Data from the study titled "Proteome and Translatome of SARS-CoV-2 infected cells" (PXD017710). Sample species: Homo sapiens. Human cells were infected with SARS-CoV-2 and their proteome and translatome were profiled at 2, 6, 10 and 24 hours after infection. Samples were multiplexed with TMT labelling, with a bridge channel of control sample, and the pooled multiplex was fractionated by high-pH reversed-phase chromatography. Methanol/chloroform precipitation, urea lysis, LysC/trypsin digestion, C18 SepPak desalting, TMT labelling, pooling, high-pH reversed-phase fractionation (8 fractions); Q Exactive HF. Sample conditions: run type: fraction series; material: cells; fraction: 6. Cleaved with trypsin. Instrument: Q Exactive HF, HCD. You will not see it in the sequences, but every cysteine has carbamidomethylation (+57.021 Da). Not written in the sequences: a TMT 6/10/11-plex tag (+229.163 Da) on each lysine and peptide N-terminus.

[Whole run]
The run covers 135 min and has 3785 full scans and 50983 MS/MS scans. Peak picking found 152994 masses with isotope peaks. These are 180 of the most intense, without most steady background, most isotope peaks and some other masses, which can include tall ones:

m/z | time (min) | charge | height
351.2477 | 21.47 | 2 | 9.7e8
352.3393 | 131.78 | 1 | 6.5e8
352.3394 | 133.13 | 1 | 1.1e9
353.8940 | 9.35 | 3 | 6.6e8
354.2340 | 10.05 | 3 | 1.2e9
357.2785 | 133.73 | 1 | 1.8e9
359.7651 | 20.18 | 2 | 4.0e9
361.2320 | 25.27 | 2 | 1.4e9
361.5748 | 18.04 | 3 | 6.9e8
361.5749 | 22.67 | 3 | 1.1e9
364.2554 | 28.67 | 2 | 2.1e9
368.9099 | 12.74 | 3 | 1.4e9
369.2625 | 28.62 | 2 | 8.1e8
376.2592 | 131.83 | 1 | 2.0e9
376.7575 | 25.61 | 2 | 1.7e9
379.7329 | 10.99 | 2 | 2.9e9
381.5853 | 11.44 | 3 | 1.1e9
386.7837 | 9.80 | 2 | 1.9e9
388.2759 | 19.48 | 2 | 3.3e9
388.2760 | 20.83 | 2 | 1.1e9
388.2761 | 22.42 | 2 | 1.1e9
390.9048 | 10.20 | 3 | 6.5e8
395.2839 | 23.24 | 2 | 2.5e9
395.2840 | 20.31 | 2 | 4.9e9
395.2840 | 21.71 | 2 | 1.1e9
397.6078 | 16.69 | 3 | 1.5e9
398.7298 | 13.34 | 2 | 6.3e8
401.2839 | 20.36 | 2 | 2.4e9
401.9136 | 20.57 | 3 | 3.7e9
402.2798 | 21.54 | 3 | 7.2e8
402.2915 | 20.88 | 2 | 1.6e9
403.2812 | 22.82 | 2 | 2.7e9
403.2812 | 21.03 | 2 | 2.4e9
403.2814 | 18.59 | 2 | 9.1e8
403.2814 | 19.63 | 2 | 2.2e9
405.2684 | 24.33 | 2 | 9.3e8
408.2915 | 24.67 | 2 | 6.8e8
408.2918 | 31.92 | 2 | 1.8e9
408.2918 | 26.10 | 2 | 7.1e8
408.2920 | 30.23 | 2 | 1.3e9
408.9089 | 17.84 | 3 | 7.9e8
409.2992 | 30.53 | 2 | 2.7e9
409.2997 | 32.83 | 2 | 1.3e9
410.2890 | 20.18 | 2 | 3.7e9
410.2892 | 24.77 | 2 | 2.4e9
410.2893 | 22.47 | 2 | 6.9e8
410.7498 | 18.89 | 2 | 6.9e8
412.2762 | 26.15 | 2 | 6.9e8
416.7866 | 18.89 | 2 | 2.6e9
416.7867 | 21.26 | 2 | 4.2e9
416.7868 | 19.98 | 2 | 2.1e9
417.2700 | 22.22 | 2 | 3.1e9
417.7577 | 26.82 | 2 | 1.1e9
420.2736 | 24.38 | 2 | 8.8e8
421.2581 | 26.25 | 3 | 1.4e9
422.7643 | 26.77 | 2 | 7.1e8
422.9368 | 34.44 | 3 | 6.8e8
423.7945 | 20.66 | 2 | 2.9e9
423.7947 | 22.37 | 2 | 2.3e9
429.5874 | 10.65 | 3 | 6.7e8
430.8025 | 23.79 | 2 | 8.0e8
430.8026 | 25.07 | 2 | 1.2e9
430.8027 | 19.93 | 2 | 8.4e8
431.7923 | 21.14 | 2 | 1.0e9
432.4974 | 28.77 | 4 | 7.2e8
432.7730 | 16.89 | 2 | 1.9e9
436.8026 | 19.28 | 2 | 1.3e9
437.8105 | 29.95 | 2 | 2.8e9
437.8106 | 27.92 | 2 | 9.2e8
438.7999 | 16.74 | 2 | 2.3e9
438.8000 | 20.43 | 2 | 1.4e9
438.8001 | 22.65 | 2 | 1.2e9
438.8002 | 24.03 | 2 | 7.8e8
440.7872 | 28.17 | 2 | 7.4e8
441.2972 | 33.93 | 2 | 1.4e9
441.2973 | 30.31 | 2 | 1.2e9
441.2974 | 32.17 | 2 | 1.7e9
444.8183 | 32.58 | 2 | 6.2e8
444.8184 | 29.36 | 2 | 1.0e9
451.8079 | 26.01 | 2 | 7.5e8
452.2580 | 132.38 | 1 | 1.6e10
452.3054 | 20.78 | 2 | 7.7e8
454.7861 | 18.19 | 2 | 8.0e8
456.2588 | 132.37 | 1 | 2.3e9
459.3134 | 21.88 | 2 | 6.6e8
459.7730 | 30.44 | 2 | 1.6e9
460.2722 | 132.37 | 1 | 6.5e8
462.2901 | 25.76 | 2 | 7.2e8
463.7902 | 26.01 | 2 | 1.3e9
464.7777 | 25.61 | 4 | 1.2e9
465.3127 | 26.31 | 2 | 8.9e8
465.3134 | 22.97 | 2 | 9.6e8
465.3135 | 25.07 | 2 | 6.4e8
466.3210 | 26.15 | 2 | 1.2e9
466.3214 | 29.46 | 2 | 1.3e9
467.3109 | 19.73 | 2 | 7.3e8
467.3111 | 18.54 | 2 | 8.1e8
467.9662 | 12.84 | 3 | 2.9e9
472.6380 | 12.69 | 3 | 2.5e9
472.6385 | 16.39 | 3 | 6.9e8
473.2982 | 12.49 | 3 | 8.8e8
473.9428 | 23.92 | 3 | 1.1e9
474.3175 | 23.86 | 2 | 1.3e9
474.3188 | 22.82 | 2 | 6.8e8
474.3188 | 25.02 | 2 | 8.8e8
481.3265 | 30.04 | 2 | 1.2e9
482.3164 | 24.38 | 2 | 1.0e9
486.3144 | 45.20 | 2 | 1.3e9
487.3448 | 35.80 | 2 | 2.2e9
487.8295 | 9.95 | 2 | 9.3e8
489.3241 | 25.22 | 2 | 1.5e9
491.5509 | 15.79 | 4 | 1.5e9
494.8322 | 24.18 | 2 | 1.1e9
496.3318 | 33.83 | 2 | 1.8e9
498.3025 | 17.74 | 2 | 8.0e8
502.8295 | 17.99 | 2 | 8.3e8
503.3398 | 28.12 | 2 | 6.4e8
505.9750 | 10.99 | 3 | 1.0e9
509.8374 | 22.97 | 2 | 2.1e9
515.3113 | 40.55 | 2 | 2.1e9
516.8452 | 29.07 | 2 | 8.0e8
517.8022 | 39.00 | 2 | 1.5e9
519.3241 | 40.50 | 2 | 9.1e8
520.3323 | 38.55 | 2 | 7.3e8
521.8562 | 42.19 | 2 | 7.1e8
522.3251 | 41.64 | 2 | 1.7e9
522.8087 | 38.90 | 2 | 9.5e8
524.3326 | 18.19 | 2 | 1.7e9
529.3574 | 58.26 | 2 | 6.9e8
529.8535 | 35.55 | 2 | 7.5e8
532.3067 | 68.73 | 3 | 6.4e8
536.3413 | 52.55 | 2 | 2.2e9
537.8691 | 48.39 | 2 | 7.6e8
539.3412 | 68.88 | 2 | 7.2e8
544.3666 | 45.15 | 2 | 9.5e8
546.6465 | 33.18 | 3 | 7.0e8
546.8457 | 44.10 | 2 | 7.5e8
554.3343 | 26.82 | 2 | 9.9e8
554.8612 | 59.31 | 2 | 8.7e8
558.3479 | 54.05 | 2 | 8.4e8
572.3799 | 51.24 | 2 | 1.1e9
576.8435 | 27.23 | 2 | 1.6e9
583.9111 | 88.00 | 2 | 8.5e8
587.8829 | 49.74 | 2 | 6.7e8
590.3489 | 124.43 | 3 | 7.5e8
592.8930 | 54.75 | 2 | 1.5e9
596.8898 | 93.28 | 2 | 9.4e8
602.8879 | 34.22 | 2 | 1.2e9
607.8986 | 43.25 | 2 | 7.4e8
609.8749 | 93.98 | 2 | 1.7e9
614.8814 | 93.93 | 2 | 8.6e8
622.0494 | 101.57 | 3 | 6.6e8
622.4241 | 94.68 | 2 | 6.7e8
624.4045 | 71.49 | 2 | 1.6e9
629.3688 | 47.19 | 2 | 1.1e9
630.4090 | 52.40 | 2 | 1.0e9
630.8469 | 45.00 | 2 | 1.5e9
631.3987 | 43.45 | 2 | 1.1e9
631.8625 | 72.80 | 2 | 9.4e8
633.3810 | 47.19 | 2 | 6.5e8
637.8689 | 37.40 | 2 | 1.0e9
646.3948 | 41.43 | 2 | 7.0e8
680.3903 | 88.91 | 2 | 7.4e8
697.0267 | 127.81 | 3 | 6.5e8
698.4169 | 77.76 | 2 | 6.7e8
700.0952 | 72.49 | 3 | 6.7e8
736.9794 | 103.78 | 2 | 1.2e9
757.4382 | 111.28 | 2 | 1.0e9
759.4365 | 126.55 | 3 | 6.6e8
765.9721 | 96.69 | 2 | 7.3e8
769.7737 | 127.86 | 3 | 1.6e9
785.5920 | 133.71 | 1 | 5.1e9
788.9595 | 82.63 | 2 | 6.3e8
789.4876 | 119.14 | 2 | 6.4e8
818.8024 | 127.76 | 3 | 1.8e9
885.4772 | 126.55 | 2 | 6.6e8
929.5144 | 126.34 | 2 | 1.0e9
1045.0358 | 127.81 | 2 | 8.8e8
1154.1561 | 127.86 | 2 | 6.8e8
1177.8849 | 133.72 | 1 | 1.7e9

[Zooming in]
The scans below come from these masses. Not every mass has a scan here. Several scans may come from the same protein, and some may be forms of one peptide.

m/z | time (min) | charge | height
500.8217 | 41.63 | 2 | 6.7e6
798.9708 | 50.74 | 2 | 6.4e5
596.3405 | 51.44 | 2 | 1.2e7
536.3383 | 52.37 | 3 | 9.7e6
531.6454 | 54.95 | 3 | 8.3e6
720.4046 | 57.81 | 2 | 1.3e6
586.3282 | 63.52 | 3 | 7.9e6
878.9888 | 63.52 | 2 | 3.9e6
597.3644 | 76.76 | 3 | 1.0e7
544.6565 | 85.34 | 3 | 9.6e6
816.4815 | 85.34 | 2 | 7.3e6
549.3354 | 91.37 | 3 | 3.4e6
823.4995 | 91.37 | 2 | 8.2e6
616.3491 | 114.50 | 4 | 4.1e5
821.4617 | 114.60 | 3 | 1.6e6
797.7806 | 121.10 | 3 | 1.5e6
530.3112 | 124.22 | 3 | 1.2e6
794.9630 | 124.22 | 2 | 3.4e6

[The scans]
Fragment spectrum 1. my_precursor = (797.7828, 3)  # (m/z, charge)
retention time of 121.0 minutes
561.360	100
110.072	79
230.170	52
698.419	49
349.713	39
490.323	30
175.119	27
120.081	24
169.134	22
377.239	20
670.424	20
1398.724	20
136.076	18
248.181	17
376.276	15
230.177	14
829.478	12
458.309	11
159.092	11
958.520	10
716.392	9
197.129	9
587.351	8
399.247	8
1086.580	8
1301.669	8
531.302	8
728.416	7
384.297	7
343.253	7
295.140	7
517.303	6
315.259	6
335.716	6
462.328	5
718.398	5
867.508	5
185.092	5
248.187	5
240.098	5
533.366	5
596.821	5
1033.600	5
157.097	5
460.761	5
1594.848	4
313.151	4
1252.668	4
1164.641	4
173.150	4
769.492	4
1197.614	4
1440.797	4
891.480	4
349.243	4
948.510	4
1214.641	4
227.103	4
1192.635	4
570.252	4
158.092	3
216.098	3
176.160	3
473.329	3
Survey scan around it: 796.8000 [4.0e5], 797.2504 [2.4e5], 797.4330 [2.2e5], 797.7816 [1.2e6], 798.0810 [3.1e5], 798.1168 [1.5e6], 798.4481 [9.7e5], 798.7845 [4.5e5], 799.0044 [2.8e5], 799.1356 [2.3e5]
Identified fragments: {"y1 +R": 175.119, "y4 +ALV": 458.309, "y5 +E": 587.351, "y6 +E": 716.392, "y7 +I": 829.478, "y8 +E": 958.520, "y9 +Q": 1086.580, "y10 +Q": 1214.641, "y11 +S": 1301.669, "y12 +P": 1398.724, "y14 +PV": 1594.848, "b1 +F": 377.239, "b2 +I": 490.323, "b3 +A": 561.360, "b4 +H": 698.419, "b4++": 349.713, "b5++ +V": 399.247, "y1-NH3": 158.092, "y10-NH3": 1197.614, "a1": 349.243, "a2": 462.328, "a3": 533.366, "a4": 670.424, "int. PS-CO": 157.097, "int. VP-CO": 169.134, "int. PS": 185.092, "int. VP": 197.129, "int. SQ": 216.098, "int. PSQ-H2O": 295.140, "int. PSQ": 313.151, "int. PSQQE": 570.252, "imm H": 110.072, "imm F": 120.081, "intact tag": 230.170}
Matches:
* FIAHVPVPSQQEIEEALVR	0.99

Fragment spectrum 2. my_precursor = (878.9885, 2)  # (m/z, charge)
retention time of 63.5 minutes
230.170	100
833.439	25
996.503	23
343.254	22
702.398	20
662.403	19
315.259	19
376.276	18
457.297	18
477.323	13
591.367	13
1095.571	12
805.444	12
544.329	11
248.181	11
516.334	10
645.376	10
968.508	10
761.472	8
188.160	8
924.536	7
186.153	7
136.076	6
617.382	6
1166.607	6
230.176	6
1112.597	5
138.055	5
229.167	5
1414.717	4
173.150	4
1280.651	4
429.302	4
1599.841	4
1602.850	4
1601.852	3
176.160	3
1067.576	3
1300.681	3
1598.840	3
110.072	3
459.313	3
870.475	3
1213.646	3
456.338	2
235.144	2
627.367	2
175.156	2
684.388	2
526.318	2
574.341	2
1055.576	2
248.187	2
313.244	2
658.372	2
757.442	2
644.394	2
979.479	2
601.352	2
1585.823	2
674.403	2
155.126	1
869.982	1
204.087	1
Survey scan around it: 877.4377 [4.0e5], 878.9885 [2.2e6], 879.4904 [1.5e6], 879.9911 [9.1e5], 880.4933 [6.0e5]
Identified fragments: {"y1 +K": 376.276, "y2 +T": 477.323, "y3 +N": 591.367, "y4 +A": 662.403, "y5 +V": 761.472, "y6 +Y": 924.536, "y7 +M": 1055.576, "y8 +G": 1112.597, "y9 +T": 1213.646, "y10 +S": 1300.681, "y11 +N": 1414.717, "b1 +L": 343.254, "b2 +N": 457.297, "b3 +S": 544.329, "b4 +T": 645.376, "b5 +G": 702.398, "b6 +M": 833.439, "b7 +Y": 996.503, "b8 +V": 1095.571, "b9 +A": 1166.607, "b10 +N": 1280.651, "y2-H2O": 459.313, "y3-NH3": 574.341, "y4-H2O": 644.394, "b3-H2O": 526.318, "b4-H2O": 627.367, "b5-H2O": 684.388, "b7-NH3": 979.479, "a1": 315.259, "a2": 429.302, "a3": 516.334, "a4": 617.382, "a5": 674.403, "a6": 805.444, "a7": 968.508, "a8": 1067.576, "p-H2O++": 869.982, "p-NH3++": 870.475, "imm Y": 136.076, "intact tag": 230.170}
Matches:
* LNSTGMYVANTK	0.99

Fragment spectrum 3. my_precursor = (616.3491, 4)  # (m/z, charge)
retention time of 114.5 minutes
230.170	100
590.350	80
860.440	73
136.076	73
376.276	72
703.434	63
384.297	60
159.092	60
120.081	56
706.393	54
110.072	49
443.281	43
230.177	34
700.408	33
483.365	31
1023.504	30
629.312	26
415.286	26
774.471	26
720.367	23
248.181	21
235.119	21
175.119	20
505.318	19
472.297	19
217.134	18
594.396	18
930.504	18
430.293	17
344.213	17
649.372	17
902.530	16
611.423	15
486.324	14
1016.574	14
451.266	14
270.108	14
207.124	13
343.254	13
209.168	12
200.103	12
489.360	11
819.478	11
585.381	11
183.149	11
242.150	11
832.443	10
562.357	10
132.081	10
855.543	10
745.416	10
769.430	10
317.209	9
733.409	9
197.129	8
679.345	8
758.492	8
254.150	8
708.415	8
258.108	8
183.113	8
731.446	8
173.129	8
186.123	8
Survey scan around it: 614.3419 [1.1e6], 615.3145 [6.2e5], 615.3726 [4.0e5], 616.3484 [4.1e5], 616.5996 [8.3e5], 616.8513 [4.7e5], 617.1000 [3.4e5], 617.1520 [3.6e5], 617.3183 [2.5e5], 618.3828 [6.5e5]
Identified fragments: {"y1 +K": 376.276, "y2 +E": 505.318, "y4 +GS": 649.372, "y5 +G": 706.393, "y6 +L": 819.478, "b1 +N": 344.213, "b2 +V": 443.281, "b3 +F": 590.350, "b4 +I": 703.434, "b5 +A": 774.471, "b6 +Q": 902.530, "b7 +N": 1016.574, "y7-H2O": 930.504, "a2": 415.286, "a3": 562.357, "imm F": 120.081, "intact tag": 230.170}
Matches:
* NVFIAQNVASLQELGGSEK	0.99

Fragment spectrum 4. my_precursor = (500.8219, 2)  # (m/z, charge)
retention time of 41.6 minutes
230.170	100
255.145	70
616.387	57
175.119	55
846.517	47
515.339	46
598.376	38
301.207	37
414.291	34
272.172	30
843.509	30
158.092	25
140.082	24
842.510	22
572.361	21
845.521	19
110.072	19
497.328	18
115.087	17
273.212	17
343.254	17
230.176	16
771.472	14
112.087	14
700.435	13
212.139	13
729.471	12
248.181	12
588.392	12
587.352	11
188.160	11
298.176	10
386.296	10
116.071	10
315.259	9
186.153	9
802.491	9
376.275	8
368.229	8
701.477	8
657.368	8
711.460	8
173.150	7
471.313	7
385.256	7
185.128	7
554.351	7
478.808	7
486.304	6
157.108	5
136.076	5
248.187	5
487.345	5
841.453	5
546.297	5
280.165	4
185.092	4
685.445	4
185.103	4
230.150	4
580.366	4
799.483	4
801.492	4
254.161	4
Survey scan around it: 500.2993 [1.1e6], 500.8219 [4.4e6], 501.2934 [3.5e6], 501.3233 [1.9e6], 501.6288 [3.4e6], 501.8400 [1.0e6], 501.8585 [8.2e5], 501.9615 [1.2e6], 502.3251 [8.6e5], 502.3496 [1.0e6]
Identified fragments: {"y1 +R": 175.119, "y2 +P": 272.172, "y3 +L": 385.256, "y4 +T": 486.304, "y5 +T": 587.352, "y6 +I": 700.435, "b1 +A": 301.207, "b2 +I": 414.291, "b3 +T": 515.339, "b4 +T": 616.387, "b5 +L": 729.471, "y1-H2O": 157.108, "y1-NH3": 158.092, "y2-H2O": 254.161, "y2-NH3": 255.145, "y3-NH3": 368.229, "b3-H2O": 497.328, "b4-H2O": 598.376, "b5-H2O": 711.460, "a1": 273.212, "a2": 386.296, "a3": 487.345, "a4": 588.392, "a5": 701.477, "imm R-NH3": 112.087, "intact tag": 230.170}
Matches:
* AITTLPR	0.99

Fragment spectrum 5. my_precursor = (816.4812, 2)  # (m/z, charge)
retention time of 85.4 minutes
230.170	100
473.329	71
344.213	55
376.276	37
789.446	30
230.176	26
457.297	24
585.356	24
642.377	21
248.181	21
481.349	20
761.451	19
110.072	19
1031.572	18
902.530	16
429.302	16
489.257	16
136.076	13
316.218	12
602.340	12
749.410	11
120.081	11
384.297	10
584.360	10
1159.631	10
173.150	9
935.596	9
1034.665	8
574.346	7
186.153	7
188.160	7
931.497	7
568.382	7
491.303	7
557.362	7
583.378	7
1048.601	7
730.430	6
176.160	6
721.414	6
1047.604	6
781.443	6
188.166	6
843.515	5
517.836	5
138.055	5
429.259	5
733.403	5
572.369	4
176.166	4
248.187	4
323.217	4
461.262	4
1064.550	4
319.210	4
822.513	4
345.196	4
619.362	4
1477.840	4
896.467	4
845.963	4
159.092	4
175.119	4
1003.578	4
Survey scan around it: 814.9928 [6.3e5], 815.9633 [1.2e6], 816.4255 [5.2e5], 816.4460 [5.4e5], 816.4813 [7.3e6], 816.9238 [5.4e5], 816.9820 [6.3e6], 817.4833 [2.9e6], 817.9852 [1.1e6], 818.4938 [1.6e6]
Identified fragments: {"y1 +K": 376.276, "y2 +P": 473.329, "y4 +EQ": 730.430, "y5 +L": 843.515, "y7 +GF": 1047.604, "b1 +N": 344.213, "b2 +L": 457.297, "b3 +Q": 585.356, "b4 +G": 642.377, "b5 +F": 789.446, "b6 +L": 902.530, "b7 +E": 1031.572, "b8 +Q": 1159.631, "y3-H2O": 583.378, "y3-NH3": 584.360, "a1": 316.218, "a2": 429.302, "a3": 557.362, "a5": 761.451, "a7": 1003.578, "imm F": 120.081, "intact tag": 230.170, "y7 M+1": 1048.601}
Matches:
* NLQGFLEQPK	0.99

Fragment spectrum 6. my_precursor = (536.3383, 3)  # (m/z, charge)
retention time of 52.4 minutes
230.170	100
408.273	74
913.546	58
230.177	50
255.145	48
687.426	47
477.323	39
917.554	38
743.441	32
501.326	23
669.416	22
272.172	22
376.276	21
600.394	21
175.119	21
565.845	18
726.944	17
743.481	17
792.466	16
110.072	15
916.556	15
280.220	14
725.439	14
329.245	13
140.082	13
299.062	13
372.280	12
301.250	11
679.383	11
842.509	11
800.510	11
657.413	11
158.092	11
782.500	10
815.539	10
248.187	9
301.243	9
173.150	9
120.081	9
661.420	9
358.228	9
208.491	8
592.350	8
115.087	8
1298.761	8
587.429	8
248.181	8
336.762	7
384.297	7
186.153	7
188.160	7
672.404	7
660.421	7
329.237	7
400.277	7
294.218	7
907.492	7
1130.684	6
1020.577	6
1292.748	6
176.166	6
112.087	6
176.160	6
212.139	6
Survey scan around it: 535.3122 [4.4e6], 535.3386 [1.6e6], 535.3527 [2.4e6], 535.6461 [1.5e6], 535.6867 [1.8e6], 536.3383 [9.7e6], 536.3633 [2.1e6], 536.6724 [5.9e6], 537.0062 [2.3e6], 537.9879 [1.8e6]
Identified fragments: {"y1 +K": 376.276, "y2 +T": 477.323, "y3 +D": 592.350, "y4 +S": 679.383, "y5 +L": 792.466, "y6 +D": 907.492, "y7 +L": 1020.577, "b1 +K": 587.429, "b1++": 294.218, "b3 +LD": 815.539, "b3++": 408.273, "b6 +LSD": 1130.684, "b6++": 565.845, "intact tag": 230.170}
Matches:
* KLDLSDTK	0.99

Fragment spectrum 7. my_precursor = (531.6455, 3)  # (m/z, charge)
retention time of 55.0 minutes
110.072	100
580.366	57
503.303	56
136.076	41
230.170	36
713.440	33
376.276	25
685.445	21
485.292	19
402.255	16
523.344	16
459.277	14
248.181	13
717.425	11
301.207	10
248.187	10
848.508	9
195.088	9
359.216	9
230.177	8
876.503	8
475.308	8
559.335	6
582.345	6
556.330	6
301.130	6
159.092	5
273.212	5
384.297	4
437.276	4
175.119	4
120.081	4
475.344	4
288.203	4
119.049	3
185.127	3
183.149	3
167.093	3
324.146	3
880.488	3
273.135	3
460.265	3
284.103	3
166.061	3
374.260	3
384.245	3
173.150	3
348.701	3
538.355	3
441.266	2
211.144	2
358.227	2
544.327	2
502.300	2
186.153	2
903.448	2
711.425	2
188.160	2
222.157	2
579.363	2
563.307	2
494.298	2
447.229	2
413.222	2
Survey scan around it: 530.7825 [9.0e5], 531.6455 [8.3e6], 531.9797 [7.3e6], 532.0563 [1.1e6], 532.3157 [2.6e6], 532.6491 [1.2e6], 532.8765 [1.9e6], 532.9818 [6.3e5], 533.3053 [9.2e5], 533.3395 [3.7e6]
Identified fragments: {"y1 +K": 376.276, "y2 +F": 523.344, "y3 +G": 580.366, "y4 +H": 717.425, "y4++": 359.216, "y5 +Y": 880.488, "b1 +A": 301.207, "b2 +T": 402.255, "b3 +T": 503.303, "b5 +PL": 713.440, "b6 +Y": 876.503, "b2-H2O": 384.245, "b3-H2O": 485.292, "b4-H2O": 582.345, "a1": 273.212, "a2": 374.260, "a3": 475.308, "a5": 685.445, "a6": 848.508, "int. HG-CO": 167.093, "int. PL-CO": 183.149, "int. HG": 195.088, "int. PL": 211.144, "int. YH-CO": 273.135, "int. YH": 301.130, "imm H": 110.072, "imm F": 120.081, "imm Y": 136.076, "intact tag": 230.170}
Matches:
* ATTPLYHGFK	0.99

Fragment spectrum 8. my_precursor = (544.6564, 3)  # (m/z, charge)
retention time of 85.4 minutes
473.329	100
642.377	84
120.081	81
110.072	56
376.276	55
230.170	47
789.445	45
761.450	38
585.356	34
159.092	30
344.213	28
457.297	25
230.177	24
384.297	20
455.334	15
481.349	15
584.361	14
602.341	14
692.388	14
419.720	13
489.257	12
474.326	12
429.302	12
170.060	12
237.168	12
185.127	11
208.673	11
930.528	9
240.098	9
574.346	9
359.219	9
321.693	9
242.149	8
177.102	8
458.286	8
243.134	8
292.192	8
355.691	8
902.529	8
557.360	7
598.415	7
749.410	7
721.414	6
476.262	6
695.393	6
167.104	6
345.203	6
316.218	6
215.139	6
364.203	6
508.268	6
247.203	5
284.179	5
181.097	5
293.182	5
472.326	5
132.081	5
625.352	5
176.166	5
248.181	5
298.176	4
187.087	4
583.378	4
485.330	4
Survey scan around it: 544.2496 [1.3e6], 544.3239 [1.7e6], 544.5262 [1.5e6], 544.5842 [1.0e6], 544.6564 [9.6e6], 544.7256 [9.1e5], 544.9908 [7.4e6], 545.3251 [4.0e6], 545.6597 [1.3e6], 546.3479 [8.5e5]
The same neutral mass as scan 5, in a different charge state and at about the same time. Recurring here: that scan's b1, b2, b3, b4, b5, b6, y1 and y2.
Identified fragments: {"y1 +K": 376.276, "y2 +P": 473.329, "y2++": 237.168, "b1 +N": 344.213, "b2 +L": 457.297, "b3 +Q": 585.356, "b4 +G": 642.377, "b5 +F": 789.445, "b6 +L": 902.529, "y3-H2O": 583.378, "y3-NH3": 584.361, "b4-NH3": 625.352, "a1": 316.218, "a2": 429.302, "a3": 557.360, "a5": 761.450, "int. LE-CO": 215.139, "int. LQ": 242.149, "int. LE": 243.134, "imm F": 120.081, "intact tag": 230.170}
Matches:
* NLQGFLEQPK	0.99

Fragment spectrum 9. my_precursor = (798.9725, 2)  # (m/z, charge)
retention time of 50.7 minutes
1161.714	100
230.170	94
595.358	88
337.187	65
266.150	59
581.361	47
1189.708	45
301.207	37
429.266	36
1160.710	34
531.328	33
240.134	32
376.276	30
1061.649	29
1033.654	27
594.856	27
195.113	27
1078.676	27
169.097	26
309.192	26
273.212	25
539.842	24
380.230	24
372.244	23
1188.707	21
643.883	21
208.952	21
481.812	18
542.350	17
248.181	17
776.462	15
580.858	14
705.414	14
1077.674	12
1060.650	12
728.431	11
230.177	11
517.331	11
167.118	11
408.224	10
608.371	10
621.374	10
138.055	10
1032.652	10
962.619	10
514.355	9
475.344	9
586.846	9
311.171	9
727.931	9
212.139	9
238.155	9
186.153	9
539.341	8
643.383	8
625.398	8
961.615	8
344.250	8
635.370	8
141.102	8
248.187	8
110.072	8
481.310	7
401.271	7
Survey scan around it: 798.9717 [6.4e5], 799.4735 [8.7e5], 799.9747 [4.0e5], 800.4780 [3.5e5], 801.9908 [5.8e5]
Identified fragments: {"y1 +K": 376.276, "y2 +V": 475.344, "b1 +A": 301.207, "b2 +Q": 429.266, "b3 +L": 542.350, "b4 +Y": 705.414, "a1": 273.212, "a2": 401.271, "a3": 514.355, "intact tag": 230.170}
Matches:
* AQLYTTNTVK	0.90

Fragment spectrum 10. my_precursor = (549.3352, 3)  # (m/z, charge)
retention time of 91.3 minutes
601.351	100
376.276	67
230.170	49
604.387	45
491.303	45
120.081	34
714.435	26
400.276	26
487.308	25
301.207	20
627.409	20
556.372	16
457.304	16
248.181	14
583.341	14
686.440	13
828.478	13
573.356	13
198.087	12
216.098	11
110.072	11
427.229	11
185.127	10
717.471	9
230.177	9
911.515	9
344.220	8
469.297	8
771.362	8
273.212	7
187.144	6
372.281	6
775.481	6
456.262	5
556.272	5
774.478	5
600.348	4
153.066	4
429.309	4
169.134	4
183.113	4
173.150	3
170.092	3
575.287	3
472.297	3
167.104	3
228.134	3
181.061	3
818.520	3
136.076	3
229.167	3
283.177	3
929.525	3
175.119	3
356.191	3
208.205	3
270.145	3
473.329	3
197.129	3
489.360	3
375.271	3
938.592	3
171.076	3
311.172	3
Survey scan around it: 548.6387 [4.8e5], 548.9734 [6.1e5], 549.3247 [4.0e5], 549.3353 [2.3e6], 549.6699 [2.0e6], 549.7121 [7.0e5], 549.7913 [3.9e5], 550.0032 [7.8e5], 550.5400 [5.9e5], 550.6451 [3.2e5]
Identified fragments: {"y1 +K": 376.276, "y2 +D": 491.303, "y3 +L": 604.387, "y4 +L": 717.471, "y5 +T": 818.520, "b1 +A": 301.207, "b2 +V": 400.276, "b3 +S": 487.308, "b4 +N": 601.351, "b5 +I": 714.435, "b6 +N": 828.478, "b7 +T": 929.525, "b3-H2O": 469.297, "b4-H2O": 583.341, "b7-H2O": 911.515, "a1": 273.212, "a2": 372.281, "a4": 573.356, "a5": 686.440, "int. NT-H2O": 198.087, "int. NT": 216.098, "int. NI": 228.134, "intact tag": 230.170}
Matches:
* AVSNINTLLDK	0.99

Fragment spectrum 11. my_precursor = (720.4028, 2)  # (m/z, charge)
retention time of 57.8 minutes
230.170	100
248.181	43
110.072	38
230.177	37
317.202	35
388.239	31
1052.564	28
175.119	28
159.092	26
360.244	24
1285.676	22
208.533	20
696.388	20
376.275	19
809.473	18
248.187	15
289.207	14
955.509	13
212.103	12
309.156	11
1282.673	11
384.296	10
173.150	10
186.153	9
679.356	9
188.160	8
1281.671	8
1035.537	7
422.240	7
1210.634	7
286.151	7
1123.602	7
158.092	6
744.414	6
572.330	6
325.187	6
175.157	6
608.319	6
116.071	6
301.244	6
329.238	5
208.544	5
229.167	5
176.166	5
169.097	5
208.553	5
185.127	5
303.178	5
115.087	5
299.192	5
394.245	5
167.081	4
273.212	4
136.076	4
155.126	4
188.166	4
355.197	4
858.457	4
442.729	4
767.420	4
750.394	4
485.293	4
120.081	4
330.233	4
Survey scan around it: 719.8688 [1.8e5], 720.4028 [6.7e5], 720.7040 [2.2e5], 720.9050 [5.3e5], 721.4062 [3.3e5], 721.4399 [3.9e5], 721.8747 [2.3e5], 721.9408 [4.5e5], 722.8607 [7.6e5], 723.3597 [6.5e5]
Identified fragments: {"y1 +R": 175.119, "y2 +Q": 303.178, "y6": 744.414, "y7 +N": 858.457, "y8 +P": 955.509, "y9 +P": 1052.564, "y10 +A": 1123.602, "b1 +S": 317.202, "b2 +A": 388.239, "b3 +P": 485.293, "b5 +PN": 696.388, "b6 +L": 809.473, "y1-NH3": 158.092, "y2-NH3": 286.151, "y9-NH3": 1035.537, "b5-NH3": 679.356, "a1": 289.207, "a2": 360.244, "int. PPN": 309.156, "int. PNL": 325.187, "int. PPNL": 422.240, "int. PPNLW": 608.319, "imm W": 159.092, "intact tag": 230.170}
Matches:
* SAPPNLWAAQR	0.99

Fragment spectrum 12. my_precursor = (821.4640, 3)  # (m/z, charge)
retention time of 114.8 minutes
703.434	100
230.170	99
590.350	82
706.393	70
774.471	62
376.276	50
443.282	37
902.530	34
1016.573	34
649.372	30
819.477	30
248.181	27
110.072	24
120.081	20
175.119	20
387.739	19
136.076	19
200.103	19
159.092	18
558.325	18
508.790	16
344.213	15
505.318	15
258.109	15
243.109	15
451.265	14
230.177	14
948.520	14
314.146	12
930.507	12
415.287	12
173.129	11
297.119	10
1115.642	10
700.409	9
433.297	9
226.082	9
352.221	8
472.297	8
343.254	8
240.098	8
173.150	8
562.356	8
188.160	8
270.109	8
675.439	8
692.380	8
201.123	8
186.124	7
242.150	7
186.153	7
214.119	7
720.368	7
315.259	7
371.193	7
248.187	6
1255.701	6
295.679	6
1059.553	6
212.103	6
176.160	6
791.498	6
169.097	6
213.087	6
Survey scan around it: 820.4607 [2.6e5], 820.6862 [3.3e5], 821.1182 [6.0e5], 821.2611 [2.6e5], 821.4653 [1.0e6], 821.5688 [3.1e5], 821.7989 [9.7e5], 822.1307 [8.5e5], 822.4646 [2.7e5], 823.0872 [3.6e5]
The same neutral mass as scan 3, in a different charge state and at about the same time. Shared peaks include that scan's b5, b6, b7, y1, y2, y4, y5 and y6.
Identified fragments: {"y1 +K": 376.276, "y2 +E": 505.318, "y4 +GS": 649.372, "y5 +G": 706.393, "y6 +L": 819.477, "y7 +E": 948.520, "b1 +N": 344.213, "b2 +V": 443.282, "b3 +F": 590.350, "b4 +I": 703.434, "b5 +A": 774.471, "b6 +Q": 902.530, "b7 +N": 1016.573, "b8 +V": 1115.642, "y7-H2O": 930.507, "y8-NH3": 1059.553, "b10-H2O": 1255.701, "a2": 415.287, "a3": 562.356, "a4": 675.439, "int. SL-CO": 173.129, "int. NV-CO": 186.124, "int. AQ": 200.103, "int. SL": 201.123, "int. NV": 214.119, "int. QE-H2O": 240.098, "int. LQ": 242.150, "int. QN": 243.109, "int. QE": 258.109, "int. AQN": 314.146, "int. LQE": 371.193, "imm F": 120.081, "intact tag": 230.170}
Matches:
* NVFIAQNVASLQELGGSEK	0.99

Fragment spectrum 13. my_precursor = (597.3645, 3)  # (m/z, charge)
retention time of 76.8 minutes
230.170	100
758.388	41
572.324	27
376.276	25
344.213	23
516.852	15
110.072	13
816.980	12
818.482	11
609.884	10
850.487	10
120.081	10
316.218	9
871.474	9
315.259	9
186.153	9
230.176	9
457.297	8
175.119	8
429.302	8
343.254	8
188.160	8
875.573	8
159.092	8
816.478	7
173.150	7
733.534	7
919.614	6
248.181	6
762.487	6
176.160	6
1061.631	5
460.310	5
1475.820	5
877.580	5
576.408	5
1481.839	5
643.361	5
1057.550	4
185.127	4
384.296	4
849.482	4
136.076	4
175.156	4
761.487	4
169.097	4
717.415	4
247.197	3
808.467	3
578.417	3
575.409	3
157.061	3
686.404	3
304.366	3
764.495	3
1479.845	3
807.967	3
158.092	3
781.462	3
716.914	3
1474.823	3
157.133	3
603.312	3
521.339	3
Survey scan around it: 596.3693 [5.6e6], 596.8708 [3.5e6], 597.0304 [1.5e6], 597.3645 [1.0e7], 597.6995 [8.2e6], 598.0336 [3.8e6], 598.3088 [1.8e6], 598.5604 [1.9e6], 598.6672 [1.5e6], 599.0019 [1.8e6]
Identified fragments: {"y1 +K": 376.276, "y2 +K": 733.534, "y3 +W": 919.614, "y3++": 460.310, "y4++ +I": 516.852, "y6++ +AD": 609.884, "b1 +N": 344.213, "b2 +L": 457.297, "b3 +D": 572.324, "b4 +A": 643.361, "b5 +D": 758.388, "b6 +I": 871.474, "b7 +W": 1057.550, "a1": 316.218, "a2": 429.302, "imm W": 159.092, "intact tag": 230.170}
Matches:
* NLDADIWKK	0.99

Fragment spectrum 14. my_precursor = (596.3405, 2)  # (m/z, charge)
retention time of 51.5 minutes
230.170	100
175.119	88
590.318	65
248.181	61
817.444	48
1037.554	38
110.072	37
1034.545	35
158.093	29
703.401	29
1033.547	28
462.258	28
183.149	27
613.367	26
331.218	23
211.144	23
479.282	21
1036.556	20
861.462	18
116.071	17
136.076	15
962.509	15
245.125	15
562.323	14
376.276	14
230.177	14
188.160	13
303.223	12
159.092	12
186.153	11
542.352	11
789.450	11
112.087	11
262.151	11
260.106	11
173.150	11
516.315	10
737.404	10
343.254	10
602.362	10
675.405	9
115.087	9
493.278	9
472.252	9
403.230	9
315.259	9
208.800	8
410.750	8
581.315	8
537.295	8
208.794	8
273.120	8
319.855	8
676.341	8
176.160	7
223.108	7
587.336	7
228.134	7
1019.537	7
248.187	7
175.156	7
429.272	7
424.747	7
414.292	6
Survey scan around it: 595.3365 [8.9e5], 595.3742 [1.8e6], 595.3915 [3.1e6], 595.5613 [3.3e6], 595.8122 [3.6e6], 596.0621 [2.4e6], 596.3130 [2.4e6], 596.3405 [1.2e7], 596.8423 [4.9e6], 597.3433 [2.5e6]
Identified fragments: {"y1 +R": 175.119, "y2 +S": 262.151, "y5 +LNL": 602.362, "y7 +MQ": 861.462, "b1 +T": 331.218, "b2 +M": 462.258, "b3 +Q": 590.318, "b4 +L": 703.401, "b5 +N": 817.444, "y1-NH3": 158.093, "y2-NH3": 245.125, "y4-NH3": 472.252, "a1": 303.223, "a3": 562.323, "a4": 675.405, "a5": 789.450, "p-H2O++": 587.336, "imm R-NH3": 112.087, "intact tag": 230.170}
Matches:
* TMQLNLSR	0.99

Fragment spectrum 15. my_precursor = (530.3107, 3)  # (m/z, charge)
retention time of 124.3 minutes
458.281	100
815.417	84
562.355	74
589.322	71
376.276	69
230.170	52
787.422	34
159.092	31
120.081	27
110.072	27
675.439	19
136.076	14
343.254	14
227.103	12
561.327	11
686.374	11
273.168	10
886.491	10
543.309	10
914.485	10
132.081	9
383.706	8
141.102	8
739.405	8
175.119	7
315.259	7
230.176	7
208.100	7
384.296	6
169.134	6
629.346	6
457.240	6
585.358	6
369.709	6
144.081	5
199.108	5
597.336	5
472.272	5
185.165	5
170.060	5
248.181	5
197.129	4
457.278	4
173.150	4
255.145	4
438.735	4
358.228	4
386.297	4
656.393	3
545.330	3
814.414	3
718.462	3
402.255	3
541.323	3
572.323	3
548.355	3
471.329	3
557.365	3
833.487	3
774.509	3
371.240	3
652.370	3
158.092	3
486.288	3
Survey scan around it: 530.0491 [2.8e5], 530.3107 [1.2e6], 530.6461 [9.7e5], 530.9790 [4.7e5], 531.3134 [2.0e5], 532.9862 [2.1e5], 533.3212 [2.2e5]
Identified fragments: {"y1 +K": 376.276, "y2 +W": 562.355, "y3 +L": 675.439, "y4 +V": 774.509, "b1 +L": 343.254, "b2 +D": 458.281, "b3 +M": 589.322, "b4 +P": 686.374, "b5 +E": 815.417, "b6 +V": 914.485, "y2-NH3": 545.330, "y2-NH3++": 273.168, "a1": 315.259, "a3": 561.327, "a5": 787.422, "a6": 886.491, "int. PE-CO": 199.108, "int. PE": 227.103, "imm W": 159.092, "intact tag": 230.170}
Matches:
* LDMPEVLWK	0.99

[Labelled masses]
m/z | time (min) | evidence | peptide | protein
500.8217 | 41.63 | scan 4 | AITTLPR | CRNKL1
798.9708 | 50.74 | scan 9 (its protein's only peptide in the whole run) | AQLYTTNTVK | BLM (rests on one peptide)
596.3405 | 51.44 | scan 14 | TMQLNLSR | UBR4
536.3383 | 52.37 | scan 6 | KLDLSDTK | RDH11 (or a close relative)
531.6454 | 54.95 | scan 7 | ATTPLYHGFK | UBR4
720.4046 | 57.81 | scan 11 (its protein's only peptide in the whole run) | SAPPNLWAAQR | BAD (rests on one peptide)
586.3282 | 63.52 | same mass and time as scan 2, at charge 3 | LNSTGMYVANTK | UBR4
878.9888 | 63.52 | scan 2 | LNSTGMYVANTK | UBR4
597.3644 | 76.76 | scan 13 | NLDADIWKK | UBR4
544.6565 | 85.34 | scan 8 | NLQGFLEQPK | UBR4
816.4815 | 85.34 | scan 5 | NLQGFLEQPK | UBR4
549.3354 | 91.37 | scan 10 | AVSNINTLLDK | UBR4
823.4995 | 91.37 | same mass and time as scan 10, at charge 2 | AVSNINTLLDK | UBR4
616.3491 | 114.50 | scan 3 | NVFIAQNVASLQELGGSEK | UBR4
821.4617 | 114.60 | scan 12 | NVFIAQNVASLQELGGSEK | UBR4
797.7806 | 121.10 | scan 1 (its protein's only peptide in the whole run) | FIAHVPVPSQQEIEEALVR | ISY1 (rests on one peptide)
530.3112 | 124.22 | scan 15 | LDMPEVLWK | CRNKL1
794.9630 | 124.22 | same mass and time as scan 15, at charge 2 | LDMPEVLWK | CRNKL1

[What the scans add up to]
- Scans 2, 3, 5, 7, 8, 10, 12, 13 and 14: 7 peptides of E3 ubiquitin-protein ligase UBR4 (UBR4, Q5T4S7). These scans cover residues 237-255, 903-912, 2321-2332, 2374-2381, 3735-3745, 4704-4712 and 5013-5022 of its 5183 residues.
- Scans 4 and 15: 2 peptides of Crooked neck-like protein 1 (CRNKL1, Q9BZJ0). These scans cover residues 302-308 and 672-680 of its 848 residues.